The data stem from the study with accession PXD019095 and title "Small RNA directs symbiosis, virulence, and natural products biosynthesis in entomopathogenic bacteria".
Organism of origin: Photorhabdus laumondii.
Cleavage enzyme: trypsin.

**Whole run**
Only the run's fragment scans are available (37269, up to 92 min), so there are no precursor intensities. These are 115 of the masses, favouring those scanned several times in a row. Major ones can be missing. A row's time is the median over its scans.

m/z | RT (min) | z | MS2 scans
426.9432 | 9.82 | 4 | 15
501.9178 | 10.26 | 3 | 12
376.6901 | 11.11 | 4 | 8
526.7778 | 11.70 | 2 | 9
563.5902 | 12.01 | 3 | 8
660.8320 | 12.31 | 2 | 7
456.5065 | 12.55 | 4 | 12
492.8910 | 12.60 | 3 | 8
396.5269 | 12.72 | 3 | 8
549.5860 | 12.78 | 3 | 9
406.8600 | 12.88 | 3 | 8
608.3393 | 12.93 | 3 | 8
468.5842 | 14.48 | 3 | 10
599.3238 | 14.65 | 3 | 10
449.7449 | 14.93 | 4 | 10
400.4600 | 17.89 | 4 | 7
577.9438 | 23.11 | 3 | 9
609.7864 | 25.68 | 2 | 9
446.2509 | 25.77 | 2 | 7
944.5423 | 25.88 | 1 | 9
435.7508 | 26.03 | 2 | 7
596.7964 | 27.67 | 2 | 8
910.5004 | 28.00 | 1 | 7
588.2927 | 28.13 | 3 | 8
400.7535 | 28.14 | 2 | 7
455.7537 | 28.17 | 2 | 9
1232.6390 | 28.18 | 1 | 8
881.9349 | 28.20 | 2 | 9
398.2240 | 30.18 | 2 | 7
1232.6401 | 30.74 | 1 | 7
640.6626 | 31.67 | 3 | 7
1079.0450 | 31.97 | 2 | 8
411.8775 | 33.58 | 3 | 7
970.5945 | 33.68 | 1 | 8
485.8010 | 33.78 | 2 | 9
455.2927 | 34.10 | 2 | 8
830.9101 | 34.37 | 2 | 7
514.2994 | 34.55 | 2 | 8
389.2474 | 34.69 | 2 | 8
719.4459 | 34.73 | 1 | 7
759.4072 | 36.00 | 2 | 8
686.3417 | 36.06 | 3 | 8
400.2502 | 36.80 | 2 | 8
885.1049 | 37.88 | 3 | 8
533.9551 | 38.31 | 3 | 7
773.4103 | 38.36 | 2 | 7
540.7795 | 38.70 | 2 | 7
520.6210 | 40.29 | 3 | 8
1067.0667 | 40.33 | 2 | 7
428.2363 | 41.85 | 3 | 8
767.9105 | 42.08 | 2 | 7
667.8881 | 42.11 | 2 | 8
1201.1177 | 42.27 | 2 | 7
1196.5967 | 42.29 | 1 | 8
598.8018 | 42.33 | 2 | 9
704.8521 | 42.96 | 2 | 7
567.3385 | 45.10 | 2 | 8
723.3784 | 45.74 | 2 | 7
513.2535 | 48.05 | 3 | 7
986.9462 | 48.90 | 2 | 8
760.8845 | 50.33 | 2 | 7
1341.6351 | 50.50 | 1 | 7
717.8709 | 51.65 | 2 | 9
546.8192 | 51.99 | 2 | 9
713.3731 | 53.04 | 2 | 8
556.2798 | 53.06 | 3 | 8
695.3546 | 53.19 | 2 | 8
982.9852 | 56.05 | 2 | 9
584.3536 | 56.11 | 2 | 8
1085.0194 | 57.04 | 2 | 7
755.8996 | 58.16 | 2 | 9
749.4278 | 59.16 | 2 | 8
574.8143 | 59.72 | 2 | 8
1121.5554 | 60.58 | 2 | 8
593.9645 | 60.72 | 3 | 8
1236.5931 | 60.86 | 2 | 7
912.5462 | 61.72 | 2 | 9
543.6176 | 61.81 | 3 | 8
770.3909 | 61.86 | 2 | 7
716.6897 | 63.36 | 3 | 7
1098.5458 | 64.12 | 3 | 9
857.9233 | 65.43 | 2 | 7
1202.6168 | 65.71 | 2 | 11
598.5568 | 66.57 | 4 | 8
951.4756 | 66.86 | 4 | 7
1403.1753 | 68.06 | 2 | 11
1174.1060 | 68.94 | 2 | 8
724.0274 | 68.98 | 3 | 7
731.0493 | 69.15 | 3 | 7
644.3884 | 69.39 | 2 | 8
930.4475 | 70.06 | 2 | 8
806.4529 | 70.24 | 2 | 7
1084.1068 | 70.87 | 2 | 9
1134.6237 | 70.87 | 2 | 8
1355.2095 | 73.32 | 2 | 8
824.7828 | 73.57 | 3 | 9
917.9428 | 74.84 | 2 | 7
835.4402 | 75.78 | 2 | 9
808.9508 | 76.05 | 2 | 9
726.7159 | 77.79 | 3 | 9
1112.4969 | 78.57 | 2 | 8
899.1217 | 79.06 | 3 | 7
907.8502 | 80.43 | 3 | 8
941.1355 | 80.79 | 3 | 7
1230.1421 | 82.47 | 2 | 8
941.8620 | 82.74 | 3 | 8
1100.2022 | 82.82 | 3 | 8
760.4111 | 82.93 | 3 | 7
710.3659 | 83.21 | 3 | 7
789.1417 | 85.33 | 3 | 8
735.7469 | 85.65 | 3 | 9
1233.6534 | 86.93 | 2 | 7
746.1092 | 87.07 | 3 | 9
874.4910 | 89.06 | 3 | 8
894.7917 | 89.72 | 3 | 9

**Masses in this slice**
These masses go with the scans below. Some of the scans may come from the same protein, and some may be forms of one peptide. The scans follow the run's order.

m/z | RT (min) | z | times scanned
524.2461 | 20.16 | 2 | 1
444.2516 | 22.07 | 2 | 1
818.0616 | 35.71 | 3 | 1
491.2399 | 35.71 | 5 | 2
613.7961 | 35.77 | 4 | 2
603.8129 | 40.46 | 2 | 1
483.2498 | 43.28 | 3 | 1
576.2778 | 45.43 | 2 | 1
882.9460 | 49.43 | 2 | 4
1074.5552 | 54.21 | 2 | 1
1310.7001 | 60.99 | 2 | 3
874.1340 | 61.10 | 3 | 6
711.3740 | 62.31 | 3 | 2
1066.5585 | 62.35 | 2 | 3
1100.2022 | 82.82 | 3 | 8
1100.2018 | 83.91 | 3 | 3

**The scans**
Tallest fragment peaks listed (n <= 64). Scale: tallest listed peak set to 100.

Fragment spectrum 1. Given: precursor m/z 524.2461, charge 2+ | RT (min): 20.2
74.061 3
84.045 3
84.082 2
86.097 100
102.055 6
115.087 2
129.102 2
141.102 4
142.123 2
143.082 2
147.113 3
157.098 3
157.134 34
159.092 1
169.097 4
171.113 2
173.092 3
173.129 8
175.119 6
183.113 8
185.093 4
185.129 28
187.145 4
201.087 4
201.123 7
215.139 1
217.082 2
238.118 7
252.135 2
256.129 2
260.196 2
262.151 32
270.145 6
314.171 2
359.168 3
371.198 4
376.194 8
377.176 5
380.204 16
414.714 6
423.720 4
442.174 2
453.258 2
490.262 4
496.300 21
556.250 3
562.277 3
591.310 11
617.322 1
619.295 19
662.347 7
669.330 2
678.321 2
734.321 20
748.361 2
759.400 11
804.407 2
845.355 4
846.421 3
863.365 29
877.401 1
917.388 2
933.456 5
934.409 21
Interpretation: LAEDGWNSR, probability 99%
Protein: DUF1348 family protein (GPY51_18800, A0A6L9JN75)
Peak annotations: {"immonium L/I": 86.097, "a2": 157.134, "y2": 262.151, "y7": 863.365, "b2": 185.129, "y8": 934.409, "y6": 734.321, "y5": 619.295, "y3": 376.194, "y1": 175.119, "immonium E": 102.055, "y7-18": 845.355, "int(AE)": 201.087, "y3-17": 359.168, "y4": 562.277, "int(AE-28)": 173.092, "immonium E-18": 84.045, "b3": 314.171, "immonium W": 159.092}

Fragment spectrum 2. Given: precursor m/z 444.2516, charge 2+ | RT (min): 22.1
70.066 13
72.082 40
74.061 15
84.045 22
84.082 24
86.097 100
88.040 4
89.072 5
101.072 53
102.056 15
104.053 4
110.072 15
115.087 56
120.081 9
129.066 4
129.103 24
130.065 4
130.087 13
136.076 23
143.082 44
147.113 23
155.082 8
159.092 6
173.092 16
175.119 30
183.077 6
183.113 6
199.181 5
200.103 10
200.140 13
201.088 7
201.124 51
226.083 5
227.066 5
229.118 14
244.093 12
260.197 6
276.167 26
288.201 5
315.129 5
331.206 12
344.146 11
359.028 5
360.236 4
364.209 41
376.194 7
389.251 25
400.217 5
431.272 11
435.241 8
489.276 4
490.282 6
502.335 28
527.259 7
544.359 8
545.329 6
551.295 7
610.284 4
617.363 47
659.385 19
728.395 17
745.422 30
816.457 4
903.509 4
Interpretation: AAQDLLTR, probability 99%
Protein: DUF1348 family protein (GPY51_18800, A0A6L9JN75)
Peak annotations: {"immonium L/I": 86.097, "a2": 115.087, "immonium Q": 101.072, "int(DL-28)": 201.124, "y5": 617.363, "b2": 143.082, "y6-18^2+": 364.209, "y1": 175.119, "y6": 745.422, "y4": 502.335, "y2": 276.167, "y3": 389.251, "immonium Q-17": 84.045, "y6-17": 728.395, "immonium T": 74.061, "int(DL)": 229.118, "int(QD)": 244.093, "int(AQ)": 200.103, "precursor-18^2+": 435.241, "int(AQD)": 315.129, "y7-17^2+": 400.217, "immonium D": 88.040, "y7": 816.457}

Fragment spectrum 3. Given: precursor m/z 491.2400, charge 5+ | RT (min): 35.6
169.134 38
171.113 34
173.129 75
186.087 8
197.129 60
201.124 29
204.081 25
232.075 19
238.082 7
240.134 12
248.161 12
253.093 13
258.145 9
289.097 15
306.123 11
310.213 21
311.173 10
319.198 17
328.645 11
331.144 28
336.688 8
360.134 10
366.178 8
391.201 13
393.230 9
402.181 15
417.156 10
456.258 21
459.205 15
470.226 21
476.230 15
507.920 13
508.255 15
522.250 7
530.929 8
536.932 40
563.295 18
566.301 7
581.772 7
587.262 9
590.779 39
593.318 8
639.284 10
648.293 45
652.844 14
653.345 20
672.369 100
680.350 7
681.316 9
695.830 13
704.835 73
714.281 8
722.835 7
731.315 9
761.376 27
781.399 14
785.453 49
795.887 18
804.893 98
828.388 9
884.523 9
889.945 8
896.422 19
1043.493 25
Interpretation: AVC[+57.0215]AGQSGISLIDHFDTSHHATK, probability 99%
Protein: 3-oxoacyl-[acyl-carrier-protein] synthase 2 (fabF, A0A6L9JLJ1)
Peak annotations: {"y14^2+": 804.893, "int(IS-28)": 173.129, "y12^2+": 704.835, "y11^2+": 648.293, "y14^3+": 536.932, "y10^2+": 590.779, "b2": 171.113, "int(IS)": 201.124, "b3": 331.144, "y13^2+": 761.376, "int(C[+57.0215]A-28)": 204.081, "y9": 1043.493, "y4": 456.258, "y12^3+": 470.226, "int(C[+57.0215]A)": 232.075, "y8": 896.422, "y14-18^2+": 795.887, "y3": 319.198, "y13^3+ iso1": 508.255, "b4": 402.181, "b5": 459.205, "int(C[+57.0215]AG)": 289.097, "y7": 781.399, "int(DH)": 253.093, "y13^3+": 507.920, "y12-18^2+": 695.830, "y7^2+": 391.201, "int(SGI-18)": 240.134, "y2": 248.161, "int(C[+57.0215]AGQ)": 417.156, "y11-18^2+": 639.284, "int(SGI)": 258.145, "b8": 731.315, "b6": 587.262, "int(GQ)": 186.087, "b8-17": 714.281, "y16^2+": 889.945, "y5": 593.318, "int(IDH)": 366.178, "y6": 680.350, "y9^2+": 522.250, "y10-18^2+": 581.772}

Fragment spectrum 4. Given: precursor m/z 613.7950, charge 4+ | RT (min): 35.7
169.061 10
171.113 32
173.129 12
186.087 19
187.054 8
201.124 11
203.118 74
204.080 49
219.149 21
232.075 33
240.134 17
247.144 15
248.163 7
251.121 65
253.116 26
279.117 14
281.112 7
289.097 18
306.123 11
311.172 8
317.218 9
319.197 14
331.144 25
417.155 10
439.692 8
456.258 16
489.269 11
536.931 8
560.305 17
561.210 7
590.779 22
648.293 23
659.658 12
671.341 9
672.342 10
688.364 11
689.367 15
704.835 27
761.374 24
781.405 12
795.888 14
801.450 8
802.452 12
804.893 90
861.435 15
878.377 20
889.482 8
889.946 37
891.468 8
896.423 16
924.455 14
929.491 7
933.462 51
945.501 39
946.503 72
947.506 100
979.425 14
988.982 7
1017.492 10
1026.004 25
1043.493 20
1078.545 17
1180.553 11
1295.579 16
Same neutral mass as scan 3, in a different charge state and at about the same time. Recurring here: scan 3's y9, y10^2+, y11^2+, y12^2+, y13^2+, y14^2+, y14^3+ and y16^2+.
Interpretation: AVC[+57.0215]AGQSGISLIDHFDTSHHATK, probability 90%
Protein: 3-oxoacyl-[acyl-carrier-protein] synthase 2 (fabF, A0A6L9JLJ1)
Peak annotations: {"y14^2+": 804.893, "y17^2+": 933.462, "int(C[+57.0215]A-28)": 204.080, "y16^2+": 889.946, "int(C[+57.0215]A)": 232.075, "b2": 171.113, "y12^2+": 704.835, "b3": 331.144, "y19^2+": 1026.004, "y13^2+": 761.374, "y11^2+": 648.293, "y10^2+": 590.779, "y9": 1043.493, "int(GQ)": 186.087, "int(C[+57.0215]AG)": 289.097, "y4": 456.258, "y8": 896.423, "y11": 1295.579, "y15^2+": 861.435, "y14-18^2+": 795.888, "y17-18^2+": 924.455, "y3": 319.197, "int(IS-28)": 173.129, "y10": 1180.553, "int(IS)": 201.124, "y19-17^2+": 1017.492, "int(C[+57.0215]AGQ)": 417.155, "y14^3+": 536.931, "y2": 248.163, "y18-17^2+": 988.982}

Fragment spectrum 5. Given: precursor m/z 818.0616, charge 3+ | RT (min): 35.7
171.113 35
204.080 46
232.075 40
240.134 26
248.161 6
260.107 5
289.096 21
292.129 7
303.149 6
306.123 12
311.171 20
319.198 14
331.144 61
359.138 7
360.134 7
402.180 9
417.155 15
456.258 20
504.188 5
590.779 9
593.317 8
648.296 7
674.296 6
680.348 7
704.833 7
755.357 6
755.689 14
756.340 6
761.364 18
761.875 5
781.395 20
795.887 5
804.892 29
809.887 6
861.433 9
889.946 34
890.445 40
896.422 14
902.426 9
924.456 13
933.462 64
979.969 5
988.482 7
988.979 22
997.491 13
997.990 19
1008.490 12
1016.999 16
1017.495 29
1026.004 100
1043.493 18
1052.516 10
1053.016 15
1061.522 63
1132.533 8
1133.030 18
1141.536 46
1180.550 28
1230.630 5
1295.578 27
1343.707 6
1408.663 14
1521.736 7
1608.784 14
Same neutral mass as scan 3, in a different charge state and at about the same time. Recurring here: that scan's y7, y8, y9, y10^2+, y11^2+, y12^2+, y14^2+ and y16^2+.
Interpretation: AVC[+57.0215]AGQSGISLIDHFDTSHHATK, probability 99%
Protein: 3-oxoacyl-[acyl-carrier-protein] synthase 2 (fabF, A0A6L9JLJ1)
Peak annotations: {"y19^2+": 1026.004, "y17^2+": 933.462, "y20^2+": 1061.522, "b3": 331.144, "int(C[+57.0215]A-28)": 204.080, "y21^2+": 1141.536, "y16^2+ iso1": 890.445, "int(C[+57.0215]A)": 232.075, "b2": 171.113, "y16^2+": 889.946, "y19-17^2+": 1017.495, "y14^2+": 804.892, "y10": 1180.550, "y11": 1295.578, "y18-17^2+": 988.979, "int(C[+57.0215]AG)": 289.096, "y7": 781.395, "y4": 456.258, "y18^2+ iso1": 997.990, "y9": 1043.493, "y21-17^2+": 1133.030, "y21^3+": 761.364, "y19-18^2+": 1016.999, "int(C[+57.0215]AGQ)": 417.155, "y20-17^2+": 1053.016, "y3": 319.198, "y8": 896.422, "y12": 1408.663, "y14": 1608.784, "y17-18^2+": 924.456, "y18^2+": 997.491, "y20-18^2+": 1052.516, "b4": 402.180, "y10^2+": 590.779, "y15^2+": 861.433, "y21-18^2+": 1132.533, "y5": 593.317, "y6": 680.348, "y18-18^2+": 988.482, "y11^2+": 648.296, "y13": 1521.736, "y12^2+": 704.833, "a3": 303.149, "b7": 674.296, "y2": 248.161, "y14-18^2+": 795.887, "int(VC[+57.0215])": 260.107}

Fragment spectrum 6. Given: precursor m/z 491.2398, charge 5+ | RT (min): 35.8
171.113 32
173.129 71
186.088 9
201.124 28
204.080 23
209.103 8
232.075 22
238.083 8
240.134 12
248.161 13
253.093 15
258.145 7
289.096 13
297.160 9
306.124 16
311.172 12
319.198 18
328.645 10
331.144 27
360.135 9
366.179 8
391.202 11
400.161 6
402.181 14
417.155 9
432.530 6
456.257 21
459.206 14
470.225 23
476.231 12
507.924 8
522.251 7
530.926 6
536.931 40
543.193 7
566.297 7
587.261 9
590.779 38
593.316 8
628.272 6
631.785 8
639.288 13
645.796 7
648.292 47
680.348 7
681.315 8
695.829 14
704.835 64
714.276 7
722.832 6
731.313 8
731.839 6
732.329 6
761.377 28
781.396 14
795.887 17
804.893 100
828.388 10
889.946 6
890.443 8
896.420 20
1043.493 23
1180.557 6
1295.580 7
The same neutral mass as scan 5, at another charge and at about the same time. The peaks in common include scan 5's y9, y10, y10^2+, y11, y11^2+, y12^2+, y14^2+ and y16^2+.
Interpretation: AVC[+57.0215]AGQSGISLIDHFDTSHHATK, probability 99%
Protein: 3-oxoacyl-[acyl-carrier-protein] synthase 2 (fabF, A0A6L9JLJ1)
Peak annotations: {"y14^2+": 804.893, "int(IS-28)": 173.129, "y12^2+": 704.835, "y11^2+": 648.292, "y14^3+": 536.931, "y10^2+": 590.779, "b2": 171.113, "y13^2+": 761.377, "int(IS)": 201.124, "b3": 331.144, "int(C[+57.0215]A-28)": 204.080, "y9": 1043.493, "y12^3+": 470.225, "int(C[+57.0215]A)": 232.075, "y4": 456.257, "y8": 896.420, "y3": 319.198, "y14-18^2+": 795.887, "int(DH)": 253.093, "y12-18^2+": 695.829, "b4": 402.181, "b5": 459.206, "y7": 781.396, "int(C[+57.0215]AG)": 289.096, "y2": 248.161, "y11-18^2+": 639.288, "int(SGI-18)": 240.134, "y7^2+": 391.202, "b6": 587.261, "int(C[+57.0215]AGQ)": 417.155, "int(GQ)": 186.088, "y5^2+": 297.160, "int(IDH)": 366.179, "y5": 593.316, "b8": 731.313, "y13^3+": 507.924, "y16^2+ iso1": 890.443, "int(HA)": 209.103, "y6": 680.348, "y11": 1295.580, "int(SGI)": 258.145, "y9^2+": 522.251, "y16^2+": 889.946, "b8 iso1": 732.329, "y11^3+": 432.530, "y10": 1180.557, "int(DHF)": 400.161}

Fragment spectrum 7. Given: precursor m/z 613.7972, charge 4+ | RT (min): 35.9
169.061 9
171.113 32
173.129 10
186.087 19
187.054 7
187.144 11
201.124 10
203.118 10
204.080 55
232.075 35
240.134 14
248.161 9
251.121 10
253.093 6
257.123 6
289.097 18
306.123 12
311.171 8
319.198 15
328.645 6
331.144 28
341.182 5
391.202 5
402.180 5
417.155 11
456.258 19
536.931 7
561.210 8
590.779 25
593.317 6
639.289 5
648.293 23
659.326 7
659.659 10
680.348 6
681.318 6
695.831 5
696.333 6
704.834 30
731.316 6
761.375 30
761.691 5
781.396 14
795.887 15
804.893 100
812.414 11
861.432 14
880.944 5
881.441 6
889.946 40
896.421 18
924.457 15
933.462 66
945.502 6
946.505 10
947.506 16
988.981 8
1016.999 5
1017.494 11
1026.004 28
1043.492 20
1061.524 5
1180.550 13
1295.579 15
The same neutral mass as scan 6, in a different charge state and at about the same time. Recurring here: scan 6's y10^2+, y11, y11^2+, y12^2+, y13^2+, y14^2+, y14^3+ and y16^2+.
Interpretation: AVC[+57.0215]AGQSGISLIDHFDTSHHATK, probability 99%
Protein: 3-oxoacyl-[acyl-carrier-protein] synthase 2 (fabF, A0A6L9JLJ1)
Peak annotations: {"y14^2+": 804.893, "y17^2+": 933.462, "int(C[+57.0215]A-28)": 204.080, "y16^2+": 889.946, "int(C[+57.0215]A)": 232.075, "b2": 171.113, "y12^2+": 704.834, "y13^2+": 761.375, "y19^2+": 1026.004, "b3": 331.144, "y10^2+": 590.779, "y11^2+": 648.293, "y9": 1043.492, "int(GQ)": 186.087, "y4": 456.258, "int(C[+57.0215]AG)": 289.097, "y8": 896.421, "y17-18^2+": 924.457, "y14-18^2+": 795.887, "y3": 319.198, "y11": 1295.579, "y7": 781.396, "y15^2+": 861.432, "y10": 1180.550, "int(C[+57.0215]AGQ)": 417.155, "y19-17^2+": 1017.494, "int(IS)": 201.124, "int(IS-28)": 173.129, "y2": 248.161, "y18-17^2+": 988.981, "y14^3+": 536.931, "y5": 593.317, "y16-18^2+ iso1": 881.441, "b8": 731.316, "int(DH)": 253.093, "y6": 680.348, "int(AGQ)": 257.123, "y12-18^2+ iso1": 696.333, "b4": 402.180, "y20^2+": 1061.524, "y19-18^2+": 1016.999, "y11-18^2+": 639.289, "y16-18^2+": 880.944, "y7^2+": 391.202, "y12-18^2+": 695.831}

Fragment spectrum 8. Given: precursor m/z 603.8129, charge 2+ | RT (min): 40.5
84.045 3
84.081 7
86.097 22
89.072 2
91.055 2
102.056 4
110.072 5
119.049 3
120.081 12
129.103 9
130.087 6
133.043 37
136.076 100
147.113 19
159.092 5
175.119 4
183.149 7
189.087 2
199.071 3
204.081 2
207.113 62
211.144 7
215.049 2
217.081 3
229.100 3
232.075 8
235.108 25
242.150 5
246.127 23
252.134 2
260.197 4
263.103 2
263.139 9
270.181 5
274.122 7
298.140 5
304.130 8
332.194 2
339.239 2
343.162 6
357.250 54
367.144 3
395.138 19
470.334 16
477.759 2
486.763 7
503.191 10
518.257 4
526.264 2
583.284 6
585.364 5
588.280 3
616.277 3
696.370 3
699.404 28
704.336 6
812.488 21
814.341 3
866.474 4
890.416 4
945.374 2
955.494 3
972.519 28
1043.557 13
Interpretation: YAC[+57.0215]INDLPIK, probability 99%
Protein: DUF1348 family protein (GPY51_18800, A0A6L9JN75)
Peak annotations: {"immonium Y": 136.076, "a2": 207.113, "y3": 357.250, "immonium C(cam)": 133.043, "y6": 699.404, "y8": 972.519, "b2": 235.108, "int(C[+57.0215]I-28)": 246.127, "immonium L/I": 86.097, "y7": 812.488, "y1": 147.113, "b3": 395.138, "y4": 470.334, "y9": 1043.557, "int(C[+57.0215]IND)": 503.191, "y1-18": 129.103, "int(AC[+57.0215])": 232.075, "int(LP)": 211.144, "int(LP-28)": 183.149, "int(C[+57.0215]I)": 274.122, "y8^2+": 486.763, "immonium K-17": 84.081, "y1-17": 130.087, "int(IND)": 343.162, "y5": 585.364, "y2": 260.197, "a3": 367.144, "y8-17": 955.494, "y8-18^2+": 477.759, "y3-18": 339.239, "int(AC[+57.0215]-28)": 204.081}
Likely co-fragmented peptide: DTVWWADQGK (2+), giving b2 217.081, y3 332.194, y5 518.257, y6 704.336, y7 890.416

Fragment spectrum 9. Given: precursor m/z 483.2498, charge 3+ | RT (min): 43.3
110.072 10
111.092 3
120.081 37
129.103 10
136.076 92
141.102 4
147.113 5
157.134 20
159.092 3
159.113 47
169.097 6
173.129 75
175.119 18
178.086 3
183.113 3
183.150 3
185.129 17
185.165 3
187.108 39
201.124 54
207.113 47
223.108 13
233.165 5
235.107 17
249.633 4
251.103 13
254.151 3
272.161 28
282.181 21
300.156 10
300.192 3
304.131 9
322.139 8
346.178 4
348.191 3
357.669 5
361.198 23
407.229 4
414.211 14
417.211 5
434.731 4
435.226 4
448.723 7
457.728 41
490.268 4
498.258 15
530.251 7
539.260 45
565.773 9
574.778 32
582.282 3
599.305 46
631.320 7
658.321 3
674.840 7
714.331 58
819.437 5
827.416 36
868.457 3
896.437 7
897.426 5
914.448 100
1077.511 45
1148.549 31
Interpretation: VSLAYSLDTHWR, probability 99%
Protein: DUF1348 family protein (GPY51_18800, A0A6L9JN75)
Peak annotations: {"y7": 914.448, "immonium Y": 136.076, "int(SL-28)": 173.129, "y5": 714.331, "int(SL)": 201.124, "int(AY-28)": 207.113, "a2": 159.113, "y4": 599.305, "y8^2+": 539.260, "y8": 1077.511, "y7^2+": 457.728, "b2": 187.108, "y6": 827.416, "y9^2+": 574.778, "y9": 1148.549, "int(SLA)": 272.161, "y2": 361.198, "b3-18": 282.181, "int(LA-28)": 157.134, "y1": 175.119, "int(LA)": 185.129, "int(AY)": 235.107, "y3": 498.258, "y6^2+": 414.211, "int(YS-28)": 223.108, "int(YS)": 251.103, "y4^2+": 300.156, "immonium H": 110.072, "y9-18^2+": 565.773, "int(AYS-18)": 304.131, "int(AYS)": 322.139, "y8-18^2+": 530.251, "y10^2+": 631.320, "y7-18^2+": 448.723, "y11^2+": 674.840, "y7-18": 896.437, "b2-18": 169.097, "y5^2+": 357.669, "y7-17": 897.426, "int(SLAY)": 435.226, "y3^2+": 249.633, "b3": 300.192, "int(SLA-18)": 254.151, "int(LAY)": 348.191, "immonium W": 159.092, "y4-17": 582.282, "int(SL-18)": 183.113}

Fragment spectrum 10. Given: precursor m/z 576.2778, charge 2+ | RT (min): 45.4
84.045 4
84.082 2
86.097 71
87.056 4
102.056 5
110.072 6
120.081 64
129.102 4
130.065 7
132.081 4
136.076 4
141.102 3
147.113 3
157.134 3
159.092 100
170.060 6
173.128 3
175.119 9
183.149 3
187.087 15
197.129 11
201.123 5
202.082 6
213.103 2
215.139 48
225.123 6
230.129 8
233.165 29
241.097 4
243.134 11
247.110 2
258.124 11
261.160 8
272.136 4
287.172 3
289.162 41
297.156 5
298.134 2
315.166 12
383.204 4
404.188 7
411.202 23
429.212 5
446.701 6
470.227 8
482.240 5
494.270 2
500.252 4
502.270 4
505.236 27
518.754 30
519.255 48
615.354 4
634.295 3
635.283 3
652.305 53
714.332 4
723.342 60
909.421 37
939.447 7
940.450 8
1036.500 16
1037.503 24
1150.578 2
Interpretation: ELWAFTDNR, probability 99%
Protein: DUF1348 family protein (GPY51_18800, A0A6L9JN75)
Peak annotations: {"immonium W": 159.092, "immonium L/I": 86.097, "immonium F": 120.081, "y6": 723.342, "y5": 652.305, "a2": 215.139, "y2": 289.162, "y7": 909.421, "y4": 505.236, "b3-18": 411.202, "int(WA)": 258.124, "b2": 243.134, "y1": 175.119, "int(WA-28)": 230.129, "y3": 404.188, "b2-18": 225.123, "y7-17^2+": 446.701, "a1": 102.056, "b4-18": 482.240, "b3": 429.212, "immonium N": 87.056, "b4": 500.252, "y2-17": 272.136, "immonium E-18": 84.045, "y5-18": 634.295, "y5-17": 635.283}

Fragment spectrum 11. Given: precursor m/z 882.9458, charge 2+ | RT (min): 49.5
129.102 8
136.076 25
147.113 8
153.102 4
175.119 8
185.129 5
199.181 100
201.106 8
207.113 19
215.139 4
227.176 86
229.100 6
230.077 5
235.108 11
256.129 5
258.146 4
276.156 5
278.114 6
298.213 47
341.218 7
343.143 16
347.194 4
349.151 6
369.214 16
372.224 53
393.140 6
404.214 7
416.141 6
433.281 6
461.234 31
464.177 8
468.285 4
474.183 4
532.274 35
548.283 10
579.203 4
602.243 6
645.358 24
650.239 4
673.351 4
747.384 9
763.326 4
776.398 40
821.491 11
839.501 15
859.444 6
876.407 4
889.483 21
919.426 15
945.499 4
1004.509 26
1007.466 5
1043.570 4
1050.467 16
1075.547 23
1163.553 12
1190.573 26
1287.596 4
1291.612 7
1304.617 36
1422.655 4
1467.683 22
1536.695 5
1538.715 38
Interpretation: IIAYNDADIMLAGGAEK, probability 99%
Protein: 3-oxoacyl-[acyl-carrier-protein] synthase 2 (fabF, A0A6L9JLJ1)
Peak annotations: {"a2": 199.181, "b2": 227.176, "b3": 298.213, "y8": 776.398, "y15": 1538.715, "y6": 532.274, "y5": 461.234, "y12": 1190.573, "y10": 1004.509, "immonium Y": 136.076, "y7": 645.358, "y11": 1075.547, "y14": 1467.683, "y9": 889.483, "int(AY-28)": 207.113, "int(AY)": 235.108, "int(AYND)": 464.177, "y1": 147.113, "y1-18": 129.102, "y4": 404.214, "int(AYN)": 349.151, "int(YND)": 393.140, "int(YN)": 278.114, "int(NDAD)": 416.141, "int(IA)": 185.129, "y2": 276.156, "int(ND)": 230.077, "b8": 876.407, "y2-18": 258.146, "y3": 347.194}

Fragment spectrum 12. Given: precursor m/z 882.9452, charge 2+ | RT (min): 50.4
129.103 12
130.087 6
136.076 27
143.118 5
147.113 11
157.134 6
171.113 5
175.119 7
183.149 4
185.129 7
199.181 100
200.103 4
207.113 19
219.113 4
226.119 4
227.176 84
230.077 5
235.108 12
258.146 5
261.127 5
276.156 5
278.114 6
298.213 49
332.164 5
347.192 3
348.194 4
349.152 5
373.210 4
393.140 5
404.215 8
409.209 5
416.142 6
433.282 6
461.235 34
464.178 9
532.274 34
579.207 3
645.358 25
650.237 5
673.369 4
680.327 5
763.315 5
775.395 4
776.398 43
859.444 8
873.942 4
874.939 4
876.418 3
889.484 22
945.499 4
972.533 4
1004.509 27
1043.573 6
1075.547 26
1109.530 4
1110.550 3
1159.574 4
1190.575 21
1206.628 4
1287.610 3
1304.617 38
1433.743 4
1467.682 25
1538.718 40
The same precursor as scan 11. The peaks in common include that scan's y7, y8, y9, y10, y11, y12, y14 and y15.
Interpretation: IIAYNDADIMLAGGAEK, probability 99%
Protein: 3-oxoacyl-[acyl-carrier-protein] synthase 2 (fabF, A0A6L9JLJ1)
Peak annotations: {"a2": 199.181, "b2": 227.176, "b3": 298.213, "y8": 776.398, "y15": 1538.718, "y5": 461.235, "y6": 532.274, "y10": 1004.509, "immonium Y": 136.076, "y11": 1075.547, "y7": 645.358, "y14": 1467.682, "y9": 889.484, "y12": 1190.575, "int(AY-28)": 207.113, "y1-18": 129.103, "int(AY)": 235.108, "y1": 147.113, "int(AYND)": 464.178, "y4": 404.215, "int(IA)": 185.129, "int(IA-28)": 157.134, "int(YN)": 278.114, "int(NDAD)": 416.142, "y1-17": 130.087, "int(ND)": 230.077, "int(AYN)": 349.152, "int(YND)": 393.140, "y2": 276.156, "y2-18": 258.146, "precursor-18^2+": 873.942, "int(IAY)": 348.194, "b8": 876.418, "y3": 347.192}

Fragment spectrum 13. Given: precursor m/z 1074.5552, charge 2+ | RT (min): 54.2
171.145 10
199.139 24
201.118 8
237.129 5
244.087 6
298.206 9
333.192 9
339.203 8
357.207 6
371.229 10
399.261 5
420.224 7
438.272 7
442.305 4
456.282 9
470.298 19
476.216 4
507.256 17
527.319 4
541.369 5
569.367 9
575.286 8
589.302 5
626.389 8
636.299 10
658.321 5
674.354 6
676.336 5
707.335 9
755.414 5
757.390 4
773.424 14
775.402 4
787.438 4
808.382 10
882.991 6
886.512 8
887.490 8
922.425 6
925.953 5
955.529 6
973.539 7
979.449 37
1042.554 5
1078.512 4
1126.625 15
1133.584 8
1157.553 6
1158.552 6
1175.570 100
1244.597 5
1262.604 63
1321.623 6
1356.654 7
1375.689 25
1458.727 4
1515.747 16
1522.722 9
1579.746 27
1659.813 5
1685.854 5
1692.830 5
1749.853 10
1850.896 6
Interpretation: VVVTGLGM[+15.9949]LSPVGNTAESSWK, probability 99%
Protein: 3-oxoacyl-[acyl-carrier-protein] synthase 2 (fabF, A0A6L9JLJ1)
Peak annotations: {"y11": 1175.570, "y12": 1262.604, "y9": 979.449, "y15": 1579.746, "y13": 1375.689, "y4": 507.256, "y15-64": 1515.747, "b8": 773.424, "y5": 636.299, "y17": 1749.853, "int(VTGL)": 371.229, "y7": 808.382, "y14": 1522.722, "b5": 456.282, "y6": 707.335, "b6": 569.367, "y2": 333.192, "b9": 886.512, "b7": 626.389, "b10": 973.539, "y3": 420.224, "b5-18": 438.272, "y8": 922.425, "y18": 1850.896, "y11-17": 1158.552, "b10-18": 955.529, "y11-18": 1157.553, "y12-18": 1244.597, "y18^2+": 925.953, "y17-64": 1685.854, "a6": 541.369, "b4": 399.261, "b8-18": 755.414, "precursor-64^2+": 1042.554, "y16": 1692.830, "y14-64": 1458.727, "y10": 1078.512}

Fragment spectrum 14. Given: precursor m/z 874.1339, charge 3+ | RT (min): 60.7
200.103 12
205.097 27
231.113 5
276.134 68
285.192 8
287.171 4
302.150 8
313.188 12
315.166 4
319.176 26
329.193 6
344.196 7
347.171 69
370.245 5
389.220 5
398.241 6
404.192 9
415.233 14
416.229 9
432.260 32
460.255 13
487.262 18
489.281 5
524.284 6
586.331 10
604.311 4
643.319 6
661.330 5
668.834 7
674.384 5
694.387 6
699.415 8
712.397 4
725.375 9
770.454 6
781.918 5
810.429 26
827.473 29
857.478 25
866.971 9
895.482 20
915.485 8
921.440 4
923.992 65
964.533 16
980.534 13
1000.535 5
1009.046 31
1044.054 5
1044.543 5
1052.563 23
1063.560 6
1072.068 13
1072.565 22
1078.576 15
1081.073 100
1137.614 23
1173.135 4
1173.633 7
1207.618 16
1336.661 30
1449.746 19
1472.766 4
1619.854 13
Interpretation: FGAAIGSGIGGLGLIEENHGALVASGPR, probability 99%
Protein: 3-oxoacyl-[acyl-carrier-protein] synthase 2 (fabF, A0A6L9JLJ1)
Peak annotations: {"y23^2+": 1081.073, "b4": 347.171, "b3": 276.134, "y19^2+": 923.992, "a5": 432.260, "y21^2+": 1009.046, "y13": 1336.661, "y9": 827.473, "b2": 205.097, "a4": 319.176, "y16^2+": 810.429, "y24^2+": 1137.614, "y22^2+": 1052.563, "y23-17^2+": 1072.565, "y18^2+": 895.482, "y14": 1449.746, "y5": 487.262, "y10": 964.533, "y12": 1207.618, "y11": 1078.576, "y23-18^2+": 1072.068, "y20^2+": 980.534, "y16": 1619.854, "b5": 460.255, "y4-17^2+": 200.103, "int(GAAI)": 313.188, "y6": 586.331, "y4": 416.229, "y17^2+": 866.971, "y14^2+": 725.375, "y7": 699.415, "y19-17^2+": 915.485, "y13^2+": 668.834, "y25^2+ iso1": 1173.633, "y8": 770.454, "y3": 329.193, "b8-18": 643.319, "b8": 661.330, "y22-17^2+": 1044.054, "y22-17^2+ iso1": 1044.543, "y21-17^2+": 1000.535, "y15^2+": 781.918, "int(IGSG)": 315.166, "b7": 604.311, "y25^2+": 1173.135}

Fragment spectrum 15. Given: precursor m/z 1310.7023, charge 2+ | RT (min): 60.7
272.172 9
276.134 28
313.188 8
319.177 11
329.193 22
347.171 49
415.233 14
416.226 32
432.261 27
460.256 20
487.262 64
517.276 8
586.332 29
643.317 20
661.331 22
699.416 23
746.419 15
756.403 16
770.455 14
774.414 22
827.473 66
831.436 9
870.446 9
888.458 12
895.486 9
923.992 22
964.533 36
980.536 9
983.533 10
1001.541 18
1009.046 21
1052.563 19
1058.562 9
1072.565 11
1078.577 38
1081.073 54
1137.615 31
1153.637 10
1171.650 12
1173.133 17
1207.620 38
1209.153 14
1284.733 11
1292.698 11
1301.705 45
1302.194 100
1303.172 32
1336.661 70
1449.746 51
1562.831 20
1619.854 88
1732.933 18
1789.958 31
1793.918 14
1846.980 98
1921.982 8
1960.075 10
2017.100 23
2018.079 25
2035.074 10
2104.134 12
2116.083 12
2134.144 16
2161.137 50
Same neutral mass as scan 14, at another charge and at about the same time. Recurring here: scan 14's y18^2+, y19^2+, y20^2+, y21^2+, y22^2+, y23^2+, y24^2+ and y25^2+.
Interpretation: FGAAIGSGIGGLGLIEENHGALVASGPR, probability 99%
Protein: 3-oxoacyl-[acyl-carrier-protein] synthase 2 (fabF, A0A6L9JLJ1)
Peak annotations: {"precursor-17^2+": 1302.194, "y19": 1846.980, "y16": 1619.854, "y13": 1336.661, "y9": 827.473, "y5": 487.262, "y23^2+": 1081.073, "y14": 1449.746, "y23": 2161.137, "b4": 347.171, "y11": 1078.577, "y12": 1207.620, "y10": 964.533, "y4": 416.226, "y18": 1789.958, "y24^2+": 1137.615, "y6": 586.332, "b3": 276.134, "a5": 432.261, "y21 iso1": 2018.079, "y21": 2017.100, "y7": 699.416, "b9": 774.414, "y3": 329.193, "b8": 661.331, "y19^2+": 923.992, "y21^2+": 1009.046, "b8-18": 643.317, "y15": 1562.831, "b5": 460.256, "y22^2+": 1052.563, "y17": 1732.933, "b12": 1001.541, "y25^2+": 1173.133, "b9-18": 756.403, "b23": 2134.144, "a9": 746.419, "b19": 1793.918, "y8": 770.455, "b11": 888.458, "b14": 1171.650, "y22": 2104.134, "y23-17^2+": 1072.565, "b15": 1284.733, "a4": 319.177, "y20": 1960.075, "b12-18": 983.533, "b22": 2035.074, "b14-18": 1153.637, "y20^2+": 980.536, "y18^2+": 895.486, "b13": 1058.562, "y2": 272.172, "b11-18": 870.446, "b10": 831.436, "int(GAAI)": 313.188, "b21": 1921.982, "b6": 517.276}

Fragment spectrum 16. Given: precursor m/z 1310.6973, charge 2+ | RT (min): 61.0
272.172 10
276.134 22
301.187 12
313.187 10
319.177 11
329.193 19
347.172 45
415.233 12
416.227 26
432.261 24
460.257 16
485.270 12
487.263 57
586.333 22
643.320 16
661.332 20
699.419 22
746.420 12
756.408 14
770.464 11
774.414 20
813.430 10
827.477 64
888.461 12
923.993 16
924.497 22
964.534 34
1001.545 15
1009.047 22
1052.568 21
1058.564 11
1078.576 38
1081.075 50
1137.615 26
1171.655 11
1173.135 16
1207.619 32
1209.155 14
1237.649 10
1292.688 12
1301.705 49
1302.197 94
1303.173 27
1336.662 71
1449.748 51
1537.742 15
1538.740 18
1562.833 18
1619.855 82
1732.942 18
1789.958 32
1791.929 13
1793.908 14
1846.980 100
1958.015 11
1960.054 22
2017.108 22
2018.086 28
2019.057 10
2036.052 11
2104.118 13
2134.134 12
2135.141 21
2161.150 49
The same neutral mass as scan 14, at another charge and at about the same time. The peaks in common include that scan's y14, y16, y19^2+, y21^2+, y22^2+, y23^2+, y24^2+ and y25^2+.
Interpretation: FGAAIGSGIGGLGLIEENHGALVASGPR, probability 99%
Protein: 3-oxoacyl-[acyl-carrier-protein] synthase 2 (fabF, A0A6L9JLJ1)
Peak annotations: {"y19": 1846.980, "precursor-17^2+": 1302.197, "y16": 1619.855, "y13": 1336.662, "y9": 827.477, "y5": 487.263, "y14": 1449.748, "y23^2+": 1081.075, "precursor-18^2+": 1301.705, "y23": 2161.150, "b4": 347.172, "y11": 1078.576, "y10": 964.534, "y12": 1207.619, "y18": 1789.958, "y24^2+": 1137.615, "y4": 416.227, "a5": 432.261, "y6": 586.333, "y7": 699.419, "y21^2+": 1009.047, "y19^2+ iso1": 924.497, "b3": 276.134, "y20": 1960.054, "b23 iso1": 2135.141, "y22^2+": 1052.568, "b9": 774.414, "b8": 661.332, "y3": 329.193, "y17": 1732.942, "y15": 1562.833, "y19^2+": 923.993, "b8-18": 643.320, "y25^2+": 1173.135, "b5": 460.257, "b12": 1001.545, "b9-18": 756.408, "b19": 1793.908, "y22": 2104.118, "b23": 2134.134, "b11": 888.461, "a9": 746.420, "b14": 1171.655, "a4": 319.177, "b13": 1058.564, "int(GAAI)": 313.187, "b10-18": 813.430, "y2": 272.172}

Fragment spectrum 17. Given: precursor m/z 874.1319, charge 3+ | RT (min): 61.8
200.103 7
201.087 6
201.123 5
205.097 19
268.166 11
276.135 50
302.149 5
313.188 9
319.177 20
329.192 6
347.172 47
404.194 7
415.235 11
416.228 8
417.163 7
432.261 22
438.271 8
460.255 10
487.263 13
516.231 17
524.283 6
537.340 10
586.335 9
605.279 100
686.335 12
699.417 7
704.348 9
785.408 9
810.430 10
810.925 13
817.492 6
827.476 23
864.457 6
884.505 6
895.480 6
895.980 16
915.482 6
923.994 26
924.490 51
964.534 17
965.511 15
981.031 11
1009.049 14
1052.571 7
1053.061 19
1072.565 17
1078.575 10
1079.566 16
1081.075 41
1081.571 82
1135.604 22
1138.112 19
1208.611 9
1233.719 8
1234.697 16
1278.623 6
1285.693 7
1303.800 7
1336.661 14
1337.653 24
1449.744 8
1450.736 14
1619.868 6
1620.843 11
The same precursor as scan 14. Recurring here: scan 14's y13, y14, y16^2+, y18^2+, y19^2+, y21^2+, y22^2+ and y23^2+.
Interpretation: FGAAIGSGIGGLGLIEENHGALVASGPR, probability 99%
Protein: 3-oxoacyl-[acyl-carrier-protein] synthase 2 (fabF, A0A6L9JLJ1)
Peak annotations: {"y23^2+ iso1": 1081.571, "y19^2+ iso1": 924.490, "b3": 276.135, "b4": 347.172, "y23^2+": 1081.075, "y19^2+": 923.994, "y9": 827.476, "a5": 432.261, "a4": 319.177, "b2": 205.097, "y10": 964.534, "y23-17^2+": 1072.565, "y13": 1336.661, "y14 iso1": 1450.736, "y21^2+": 1009.049, "y16^2+ iso1": 810.925, "y5": 487.263, "y16^2+": 810.430, "b5": 460.255, "y11": 1078.575, "y6": 586.335, "int(GAAI)": 313.188, "y14": 1449.744, "y4": 416.228, "y4-17^2+": 200.103, "y22^2+": 1052.571, "y7": 699.417, "y3": 329.192, "y18^2+": 895.480, "y19-17^2+": 915.482}

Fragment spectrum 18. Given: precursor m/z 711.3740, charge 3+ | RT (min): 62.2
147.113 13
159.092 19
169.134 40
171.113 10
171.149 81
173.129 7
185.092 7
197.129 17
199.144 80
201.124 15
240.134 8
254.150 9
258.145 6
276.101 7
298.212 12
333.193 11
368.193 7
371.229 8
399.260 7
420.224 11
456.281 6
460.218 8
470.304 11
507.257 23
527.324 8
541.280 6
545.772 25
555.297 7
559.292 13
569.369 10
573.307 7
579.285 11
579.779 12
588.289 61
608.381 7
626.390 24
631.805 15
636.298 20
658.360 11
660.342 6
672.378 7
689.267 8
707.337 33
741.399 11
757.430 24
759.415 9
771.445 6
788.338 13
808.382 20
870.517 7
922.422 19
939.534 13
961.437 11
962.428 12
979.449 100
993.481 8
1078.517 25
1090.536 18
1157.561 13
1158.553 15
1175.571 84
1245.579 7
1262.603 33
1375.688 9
Compared with scan 13, the neutral mass is about 16.00 Da lighter. The peaks in common include scan 13's y6, y7, y8, y9, y10, y11, y12 and y13. Shifted by that mass: that scan's b8 to 757.430, b9 to 870.517.
Interpretation: VVVTGLGMLSPVGNTAESSWK, probability 99%
Protein: 3-oxoacyl-[acyl-carrier-protein] synthase 2 (fabF, A0A6L9JLJ1)
Peak annotations: {"y9": 979.449, "y11": 1175.571, "a2": 171.149, "b2": 199.144, "y11^2+": 588.289, "int(PV-28)": 169.134, "y6": 707.337, "y12": 1262.603, "y10": 1078.517, "b8": 757.430, "b7": 626.390, "y4": 507.257, "y5": 636.298, "y7": 808.382, "y8": 922.422, "immonium W": 159.092, "int(PV)": 197.129, "y12^2+": 631.805, "int(VT)": 201.124, "y11-17": 1158.553, "b10-18": 939.534, "y11-18": 1157.561, "y1": 147.113, "y9-17": 962.428, "b3": 298.212, "y11-17^2+": 579.779, "y11-18^2+": 579.285, "y3": 420.224, "y9-18": 961.437, "y2": 333.193, "int(GL)": 171.113, "b6": 569.369, "y13": 1375.688, "int(PVG)": 254.150, "int(VTG-18)": 240.134, "int(VTGL)": 371.229, "b9": 870.517, "int(VT-28)": 173.129, "b7-18": 608.381, "b4": 399.260, "y12-17": 1245.579, "int(SP)": 185.092, "int(PVGN)": 368.193, "b5": 456.281, "int(VTG)": 258.145}
Likely co-fragmented peptide: HADYAMVWAPPYEMLANR (3+), giving b6 689.267, b7 788.338, y8 993.481, y9 1090.536

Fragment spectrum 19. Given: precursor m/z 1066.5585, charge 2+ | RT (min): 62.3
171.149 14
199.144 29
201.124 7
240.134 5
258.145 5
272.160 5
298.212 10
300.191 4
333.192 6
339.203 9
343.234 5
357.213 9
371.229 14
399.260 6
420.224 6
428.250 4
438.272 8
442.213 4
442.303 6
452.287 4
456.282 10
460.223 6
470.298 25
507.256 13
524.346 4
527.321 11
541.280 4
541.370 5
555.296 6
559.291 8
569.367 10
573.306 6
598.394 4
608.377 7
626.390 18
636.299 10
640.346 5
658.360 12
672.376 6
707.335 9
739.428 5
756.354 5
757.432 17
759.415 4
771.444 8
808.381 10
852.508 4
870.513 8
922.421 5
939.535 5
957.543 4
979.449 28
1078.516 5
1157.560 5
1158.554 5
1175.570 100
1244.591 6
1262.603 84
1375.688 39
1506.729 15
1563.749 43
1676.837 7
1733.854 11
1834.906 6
The same neutral mass as scan 18, in a different charge state and at about the same time. Shared peaks include that scan's y6, y7, y8, y9, y10, y11, y12 and y13.
Interpretation: VVVTGLGMLSPVGNTAESSWK, probability 99%
Protein: 3-oxoacyl-[acyl-carrier-protein] synthase 2 (fabF, A0A6L9JLJ1)
Peak annotations: {"y11": 1175.570, "y12": 1262.603, "y15": 1563.749, "y13": 1375.688, "b2": 199.144, "y9": 979.449, "b7": 626.390, "b8": 757.432, "y14": 1506.729, "int(VTGL)": 371.229, "a2": 171.149, "y4": 507.256, "y17": 1733.854, "y7": 808.381, "b5": 456.282, "b6": 569.367, "b3": 298.212, "y5": 636.299, "y6": 707.335, "int(VVTG)": 357.213, "b9": 870.513, "b5-18": 438.272, "int(VT)": 201.124, "b7-18": 608.377, "y16": 1676.837, "y2": 333.192, "y18": 1834.906, "y12-18": 1244.591, "b4": 399.260, "y3": 420.224, "y11-18 iso1": 1158.554, "y8": 922.421, "a6": 541.370, "y11-18": 1157.560, "int(VTG)": 258.145, "int(VTG-18)": 240.134, "b10-18": 939.535, "y10": 1078.516, "int(TGL)": 272.160, "a7": 598.394, "b10": 957.543, "int(VVT)": 300.191, "b9-18": 852.508}

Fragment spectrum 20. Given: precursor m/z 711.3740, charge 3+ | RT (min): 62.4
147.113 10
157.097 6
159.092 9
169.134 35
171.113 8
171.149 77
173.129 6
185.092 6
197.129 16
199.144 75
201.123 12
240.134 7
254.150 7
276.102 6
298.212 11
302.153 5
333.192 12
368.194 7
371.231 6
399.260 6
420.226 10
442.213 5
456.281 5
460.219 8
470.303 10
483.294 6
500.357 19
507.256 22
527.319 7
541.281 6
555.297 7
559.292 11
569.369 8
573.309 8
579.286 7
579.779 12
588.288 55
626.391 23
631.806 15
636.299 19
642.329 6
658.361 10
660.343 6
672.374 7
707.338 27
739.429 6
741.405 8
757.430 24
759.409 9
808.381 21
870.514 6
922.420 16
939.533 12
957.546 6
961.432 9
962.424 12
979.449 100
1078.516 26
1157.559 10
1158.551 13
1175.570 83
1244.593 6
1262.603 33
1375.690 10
The same precursor as scan 18 and at about the same time. Recurring here: that scan's y8, y9, y10, y11, y11^2+, y12, y12^2+ and y13.
Interpretation: VVVTGLGMLSPVGNTAESSWK, probability 99%
Protein: 3-oxoacyl-[acyl-carrier-protein] synthase 2 (fabF, A0A6L9JLJ1)
Peak annotations: {"y9": 979.449, "y11": 1175.570, "a2": 171.149, "b2": 199.144, "y11^2+": 588.288, "int(PV-28)": 169.134, "y12": 1262.603, "y6": 707.338, "y10": 1078.516, "b8": 757.430, "b7": 626.391, "y4": 507.256, "y7": 808.381, "y5": 636.299, "int(PV)": 197.129, "y8": 922.420, "y12^2+": 631.806, "y11-17": 1158.551, "int(VT)": 201.123, "y11-17^2+": 579.779, "b10-18": 939.533, "y2": 333.192, "y9-17": 962.424, "b3": 298.212, "y13": 1375.690, "y3": 420.226, "y11-18": 1157.559, "y1": 147.113, "y9-18": 961.432, "immonium W": 159.092, "b6": 569.369, "int(GL)": 171.113, "int(PVG)": 254.150, "y11-18^2+": 579.286, "int(PVGN)": 368.194, "int(SP)": 185.092, "b4": 399.260, "b9": 870.514, "int(VT-28)": 173.129, "int(VTGL)": 371.231, "b10": 957.546, "y12-18": 1244.593, "int(VG)": 157.097, "b5": 456.281, "int(LGM)": 302.153}

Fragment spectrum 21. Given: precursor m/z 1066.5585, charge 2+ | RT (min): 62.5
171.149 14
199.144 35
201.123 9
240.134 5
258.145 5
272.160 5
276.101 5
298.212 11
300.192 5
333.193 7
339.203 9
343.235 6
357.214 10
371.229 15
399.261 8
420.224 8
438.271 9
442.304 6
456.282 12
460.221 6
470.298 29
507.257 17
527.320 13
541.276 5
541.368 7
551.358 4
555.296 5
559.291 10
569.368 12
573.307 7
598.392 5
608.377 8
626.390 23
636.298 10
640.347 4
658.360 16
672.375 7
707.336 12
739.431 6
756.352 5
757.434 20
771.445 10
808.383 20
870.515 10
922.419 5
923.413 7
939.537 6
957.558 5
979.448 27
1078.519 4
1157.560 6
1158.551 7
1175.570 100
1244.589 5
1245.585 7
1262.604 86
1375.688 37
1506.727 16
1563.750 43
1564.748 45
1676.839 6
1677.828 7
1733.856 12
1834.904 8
The same precursor as scan 19 and at about the same time. Shared peaks include scan 19's y11, y12, y13, y14, y15, y16, y17 and y18.
Interpretation: VVVTGLGMLSPVGNTAESSWK, probability 99%
Protein: 3-oxoacyl-[acyl-carrier-protein] synthase 2 (fabF, A0A6L9JLJ1)
Peak annotations: {"y11": 1175.570, "y12": 1262.604, "y15 iso1": 1564.748, "y15": 1563.750, "y13": 1375.688, "b2": 199.144, "y9": 979.448, "b7": 626.390, "y7": 808.383, "b8": 757.434, "y4": 507.257, "y14": 1506.727, "int(VTGL)": 371.229, "a2": 171.149, "y6": 707.336, "y17": 1733.856, "b6": 569.368, "b5": 456.282, "b3": 298.212, "y5": 636.298, "b9": 870.515, "int(VVTG)": 357.214, "int(VT)": 201.123, "b5-18": 438.271, "b7-18": 608.377, "y18": 1834.904, "b4": 399.261, "y3": 420.224, "a6": 541.368, "y16 iso1": 1677.828, "y11-17": 1158.551, "y2": 333.193, "y12-17": 1245.585, "b10-18": 939.537, "y16": 1676.839, "y11-18": 1157.560, "a7": 598.392, "int(VTG)": 258.145, "int(TGL)": 272.160, "int(VTG-18)": 240.134, "y8": 922.419, "y12-18": 1244.589, "int(VVT)": 300.192, "y10": 1078.519, "b6-18": 551.358}

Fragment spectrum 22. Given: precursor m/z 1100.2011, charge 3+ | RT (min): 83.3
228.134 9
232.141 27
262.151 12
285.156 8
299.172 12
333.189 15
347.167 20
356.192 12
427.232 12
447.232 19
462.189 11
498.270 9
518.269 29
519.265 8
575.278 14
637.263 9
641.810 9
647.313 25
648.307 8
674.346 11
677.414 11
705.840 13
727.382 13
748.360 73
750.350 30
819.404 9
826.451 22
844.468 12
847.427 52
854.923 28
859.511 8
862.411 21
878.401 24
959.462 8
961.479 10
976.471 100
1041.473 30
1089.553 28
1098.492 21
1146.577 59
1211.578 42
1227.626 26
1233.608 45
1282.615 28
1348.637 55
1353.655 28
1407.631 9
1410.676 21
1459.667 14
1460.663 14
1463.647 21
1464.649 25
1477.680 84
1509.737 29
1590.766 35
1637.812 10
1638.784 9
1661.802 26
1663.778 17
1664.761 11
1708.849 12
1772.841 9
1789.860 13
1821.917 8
Interpretation: KMDDFIQYGIAAGVQAIEDSGIEVTEANASR, probability 99%
Protein: 3-oxoacyl-[acyl-carrier-protein] synthase 2 (fabF, A0A6L9JLJ1)
Peak annotations: {"y9": 976.471, "y14": 1477.680, "y7": 748.360, "y11": 1146.577, "y13": 1348.637, "y8": 847.427, "y12": 1233.608, "b10": 1211.578, "y15": 1590.766, "b6": 750.350, "b8": 1041.473, "y5": 518.269, "b14": 1509.737, "b11": 1282.615, "b12": 1353.655, "y10": 1089.553, "b16^2+": 854.923, "y16": 1661.802, "y6": 647.313, "b7": 878.401, "b9": 1098.492, "b13": 1410.676, "y4": 447.232, "y3": 333.189, "y14-17": 1460.663, "y14-18": 1459.667, "b13^2+": 705.840, "y17": 1789.860, "y2": 262.151, "b16": 1708.849, "int(AGVQ)": 356.192, "int(VQA)": 299.172, "b15": 1637.812, "y17-17": 1772.841, "int(VQ)": 228.134, "b11^2+": 641.810, "b15^2+": 819.404, "b5": 637.263, "y6 iso1": 648.307, "int(GVQ)": 285.156, "y5 iso1": 519.265, "b17": 1821.917}

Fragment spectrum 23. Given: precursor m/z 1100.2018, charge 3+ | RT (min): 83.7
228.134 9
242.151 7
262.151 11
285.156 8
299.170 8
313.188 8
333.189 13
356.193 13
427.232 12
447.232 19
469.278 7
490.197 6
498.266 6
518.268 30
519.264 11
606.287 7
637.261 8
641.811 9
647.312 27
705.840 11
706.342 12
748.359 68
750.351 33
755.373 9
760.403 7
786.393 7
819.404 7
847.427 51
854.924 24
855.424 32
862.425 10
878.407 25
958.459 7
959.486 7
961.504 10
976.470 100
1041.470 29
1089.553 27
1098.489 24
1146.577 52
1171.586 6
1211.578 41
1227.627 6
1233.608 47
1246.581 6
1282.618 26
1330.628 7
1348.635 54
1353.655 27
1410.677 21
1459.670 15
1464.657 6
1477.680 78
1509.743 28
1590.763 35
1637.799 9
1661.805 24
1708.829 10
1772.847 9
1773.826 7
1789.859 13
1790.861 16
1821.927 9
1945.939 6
Same precursor as scan 22 and at about the same time. The peaks in common include scan 22's y10, y11, y12, y13, y14, y15, y16 and y17.
Interpretation: KMDDFIQYGIAAGVQAIEDSGIEVTEANASR, probability 99%
Protein: 3-oxoacyl-[acyl-carrier-protein] synthase 2 (fabF, A0A6L9JLJ1)
Peak annotations: {"y9": 976.470, "y14": 1477.680, "y7": 748.359, "y13": 1348.635, "y11": 1146.577, "y8": 847.427, "y12": 1233.608, "b10": 1211.578, "y15": 1590.763, "b6": 750.351, "b16^2+ iso1": 855.424, "y5": 518.268, "b8": 1041.470, "b14": 1509.743, "b12": 1353.655, "y6": 647.312, "y10": 1089.553, "b11": 1282.618, "b7": 878.407, "b16^2+": 854.924, "y16": 1661.805, "b9": 1098.489, "b13": 1410.677, "y4": 447.232, "y17 iso1": 1790.861, "y14-18": 1459.670, "y3": 333.189, "y17": 1789.859, "int(AGVQ)": 356.193, "b13^2+ iso1": 706.342, "y2": 262.151, "b13^2+": 705.840, "y5 iso1": 519.264, "b16": 1708.829, "b11^2+": 641.811, "b17": 1821.927, "b14^2+": 755.373, "int(VQ)": 228.134, "b15": 1637.799, "y17-17": 1772.847, "int(QAI)": 313.188, "int(VQA)": 299.170, "b5": 637.261, "int(GVQ)": 285.156, "y13-18": 1330.628, "y17-17 iso1": 1773.826, "int(IQ)": 242.151, "b15^2+": 819.404, "b10^2+": 606.287, "y9-18": 958.459, "y19": 1945.939, "b4": 490.197}

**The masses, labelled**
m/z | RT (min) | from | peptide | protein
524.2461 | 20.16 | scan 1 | LAEDGWNSR | DUF1348 family protein (A0A6L9JN75)
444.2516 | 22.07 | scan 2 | AAQDLLTR | DUF1348 family protein (A0A6L9JN75)
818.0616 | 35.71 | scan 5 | AVC[+57.0215]AGQSGISLIDHFDTSHHATK | fabF
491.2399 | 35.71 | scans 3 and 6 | AVC[+57.0215]AGQSGISLIDHFDTSHHATK | fabF
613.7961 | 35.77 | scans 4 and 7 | AVC[+57.0215]AGQSGISLIDHFDTSHHATK | fabF
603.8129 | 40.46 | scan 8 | YAC[+57.0215]INDLPIK | DUF1348 family protein (A0A6L9JN75)
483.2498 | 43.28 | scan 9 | VSLAYSLDTHWR | DUF1348 family protein (A0A6L9JN75)
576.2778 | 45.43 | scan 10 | ELWAFTDNR | DUF1348 family protein (A0A6L9JN75)
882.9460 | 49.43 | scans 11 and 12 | IIAYNDADIMLAGGAEK | fabF
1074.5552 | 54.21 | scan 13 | VVVTGLGM[+15.9949]LSPVGNTAESSWK | fabF
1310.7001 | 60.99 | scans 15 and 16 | FGAAIGSGIGGLGLIEENHGALVASGPR | fabF
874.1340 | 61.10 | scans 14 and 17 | FGAAIGSGIGGLGLIEENHGALVASGPR | fabF
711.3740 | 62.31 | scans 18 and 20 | VVVTGLGMLSPVGNTAESSWK | fabF
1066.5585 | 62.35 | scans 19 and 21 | VVVTGLGMLSPVGNTAESSWK | fabF
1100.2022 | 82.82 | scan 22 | KMDDFIQYGIAAGVQAIEDSGIEVTEANASR | fabF
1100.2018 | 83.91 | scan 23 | KMDDFIQYGIAAGVQAIEDSGIEVTEANASR | fabF

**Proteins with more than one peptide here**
- Scans 1, 2, 8, 9 and 10: 5 peptides of DUF1348 family protein (GPY51_18800, A0A6L9JN75). These scans cover residues 25-33, 38-49, 60-67, 80-88 and 125-134 of its 159 residues.
- Scans 3, 4, 5, 6, 7, 11, 12, 13, 14, 15, 16, 17, 18, 19, 20, 21, 22 and 23: 5 peptides of 3-oxoacyl-[acyl-carrier-protein] synthase 2 (fabF, A0A6L9JLJ1). These scans cover residues 6-49, 71-129 and 178-194 of its 416 residues.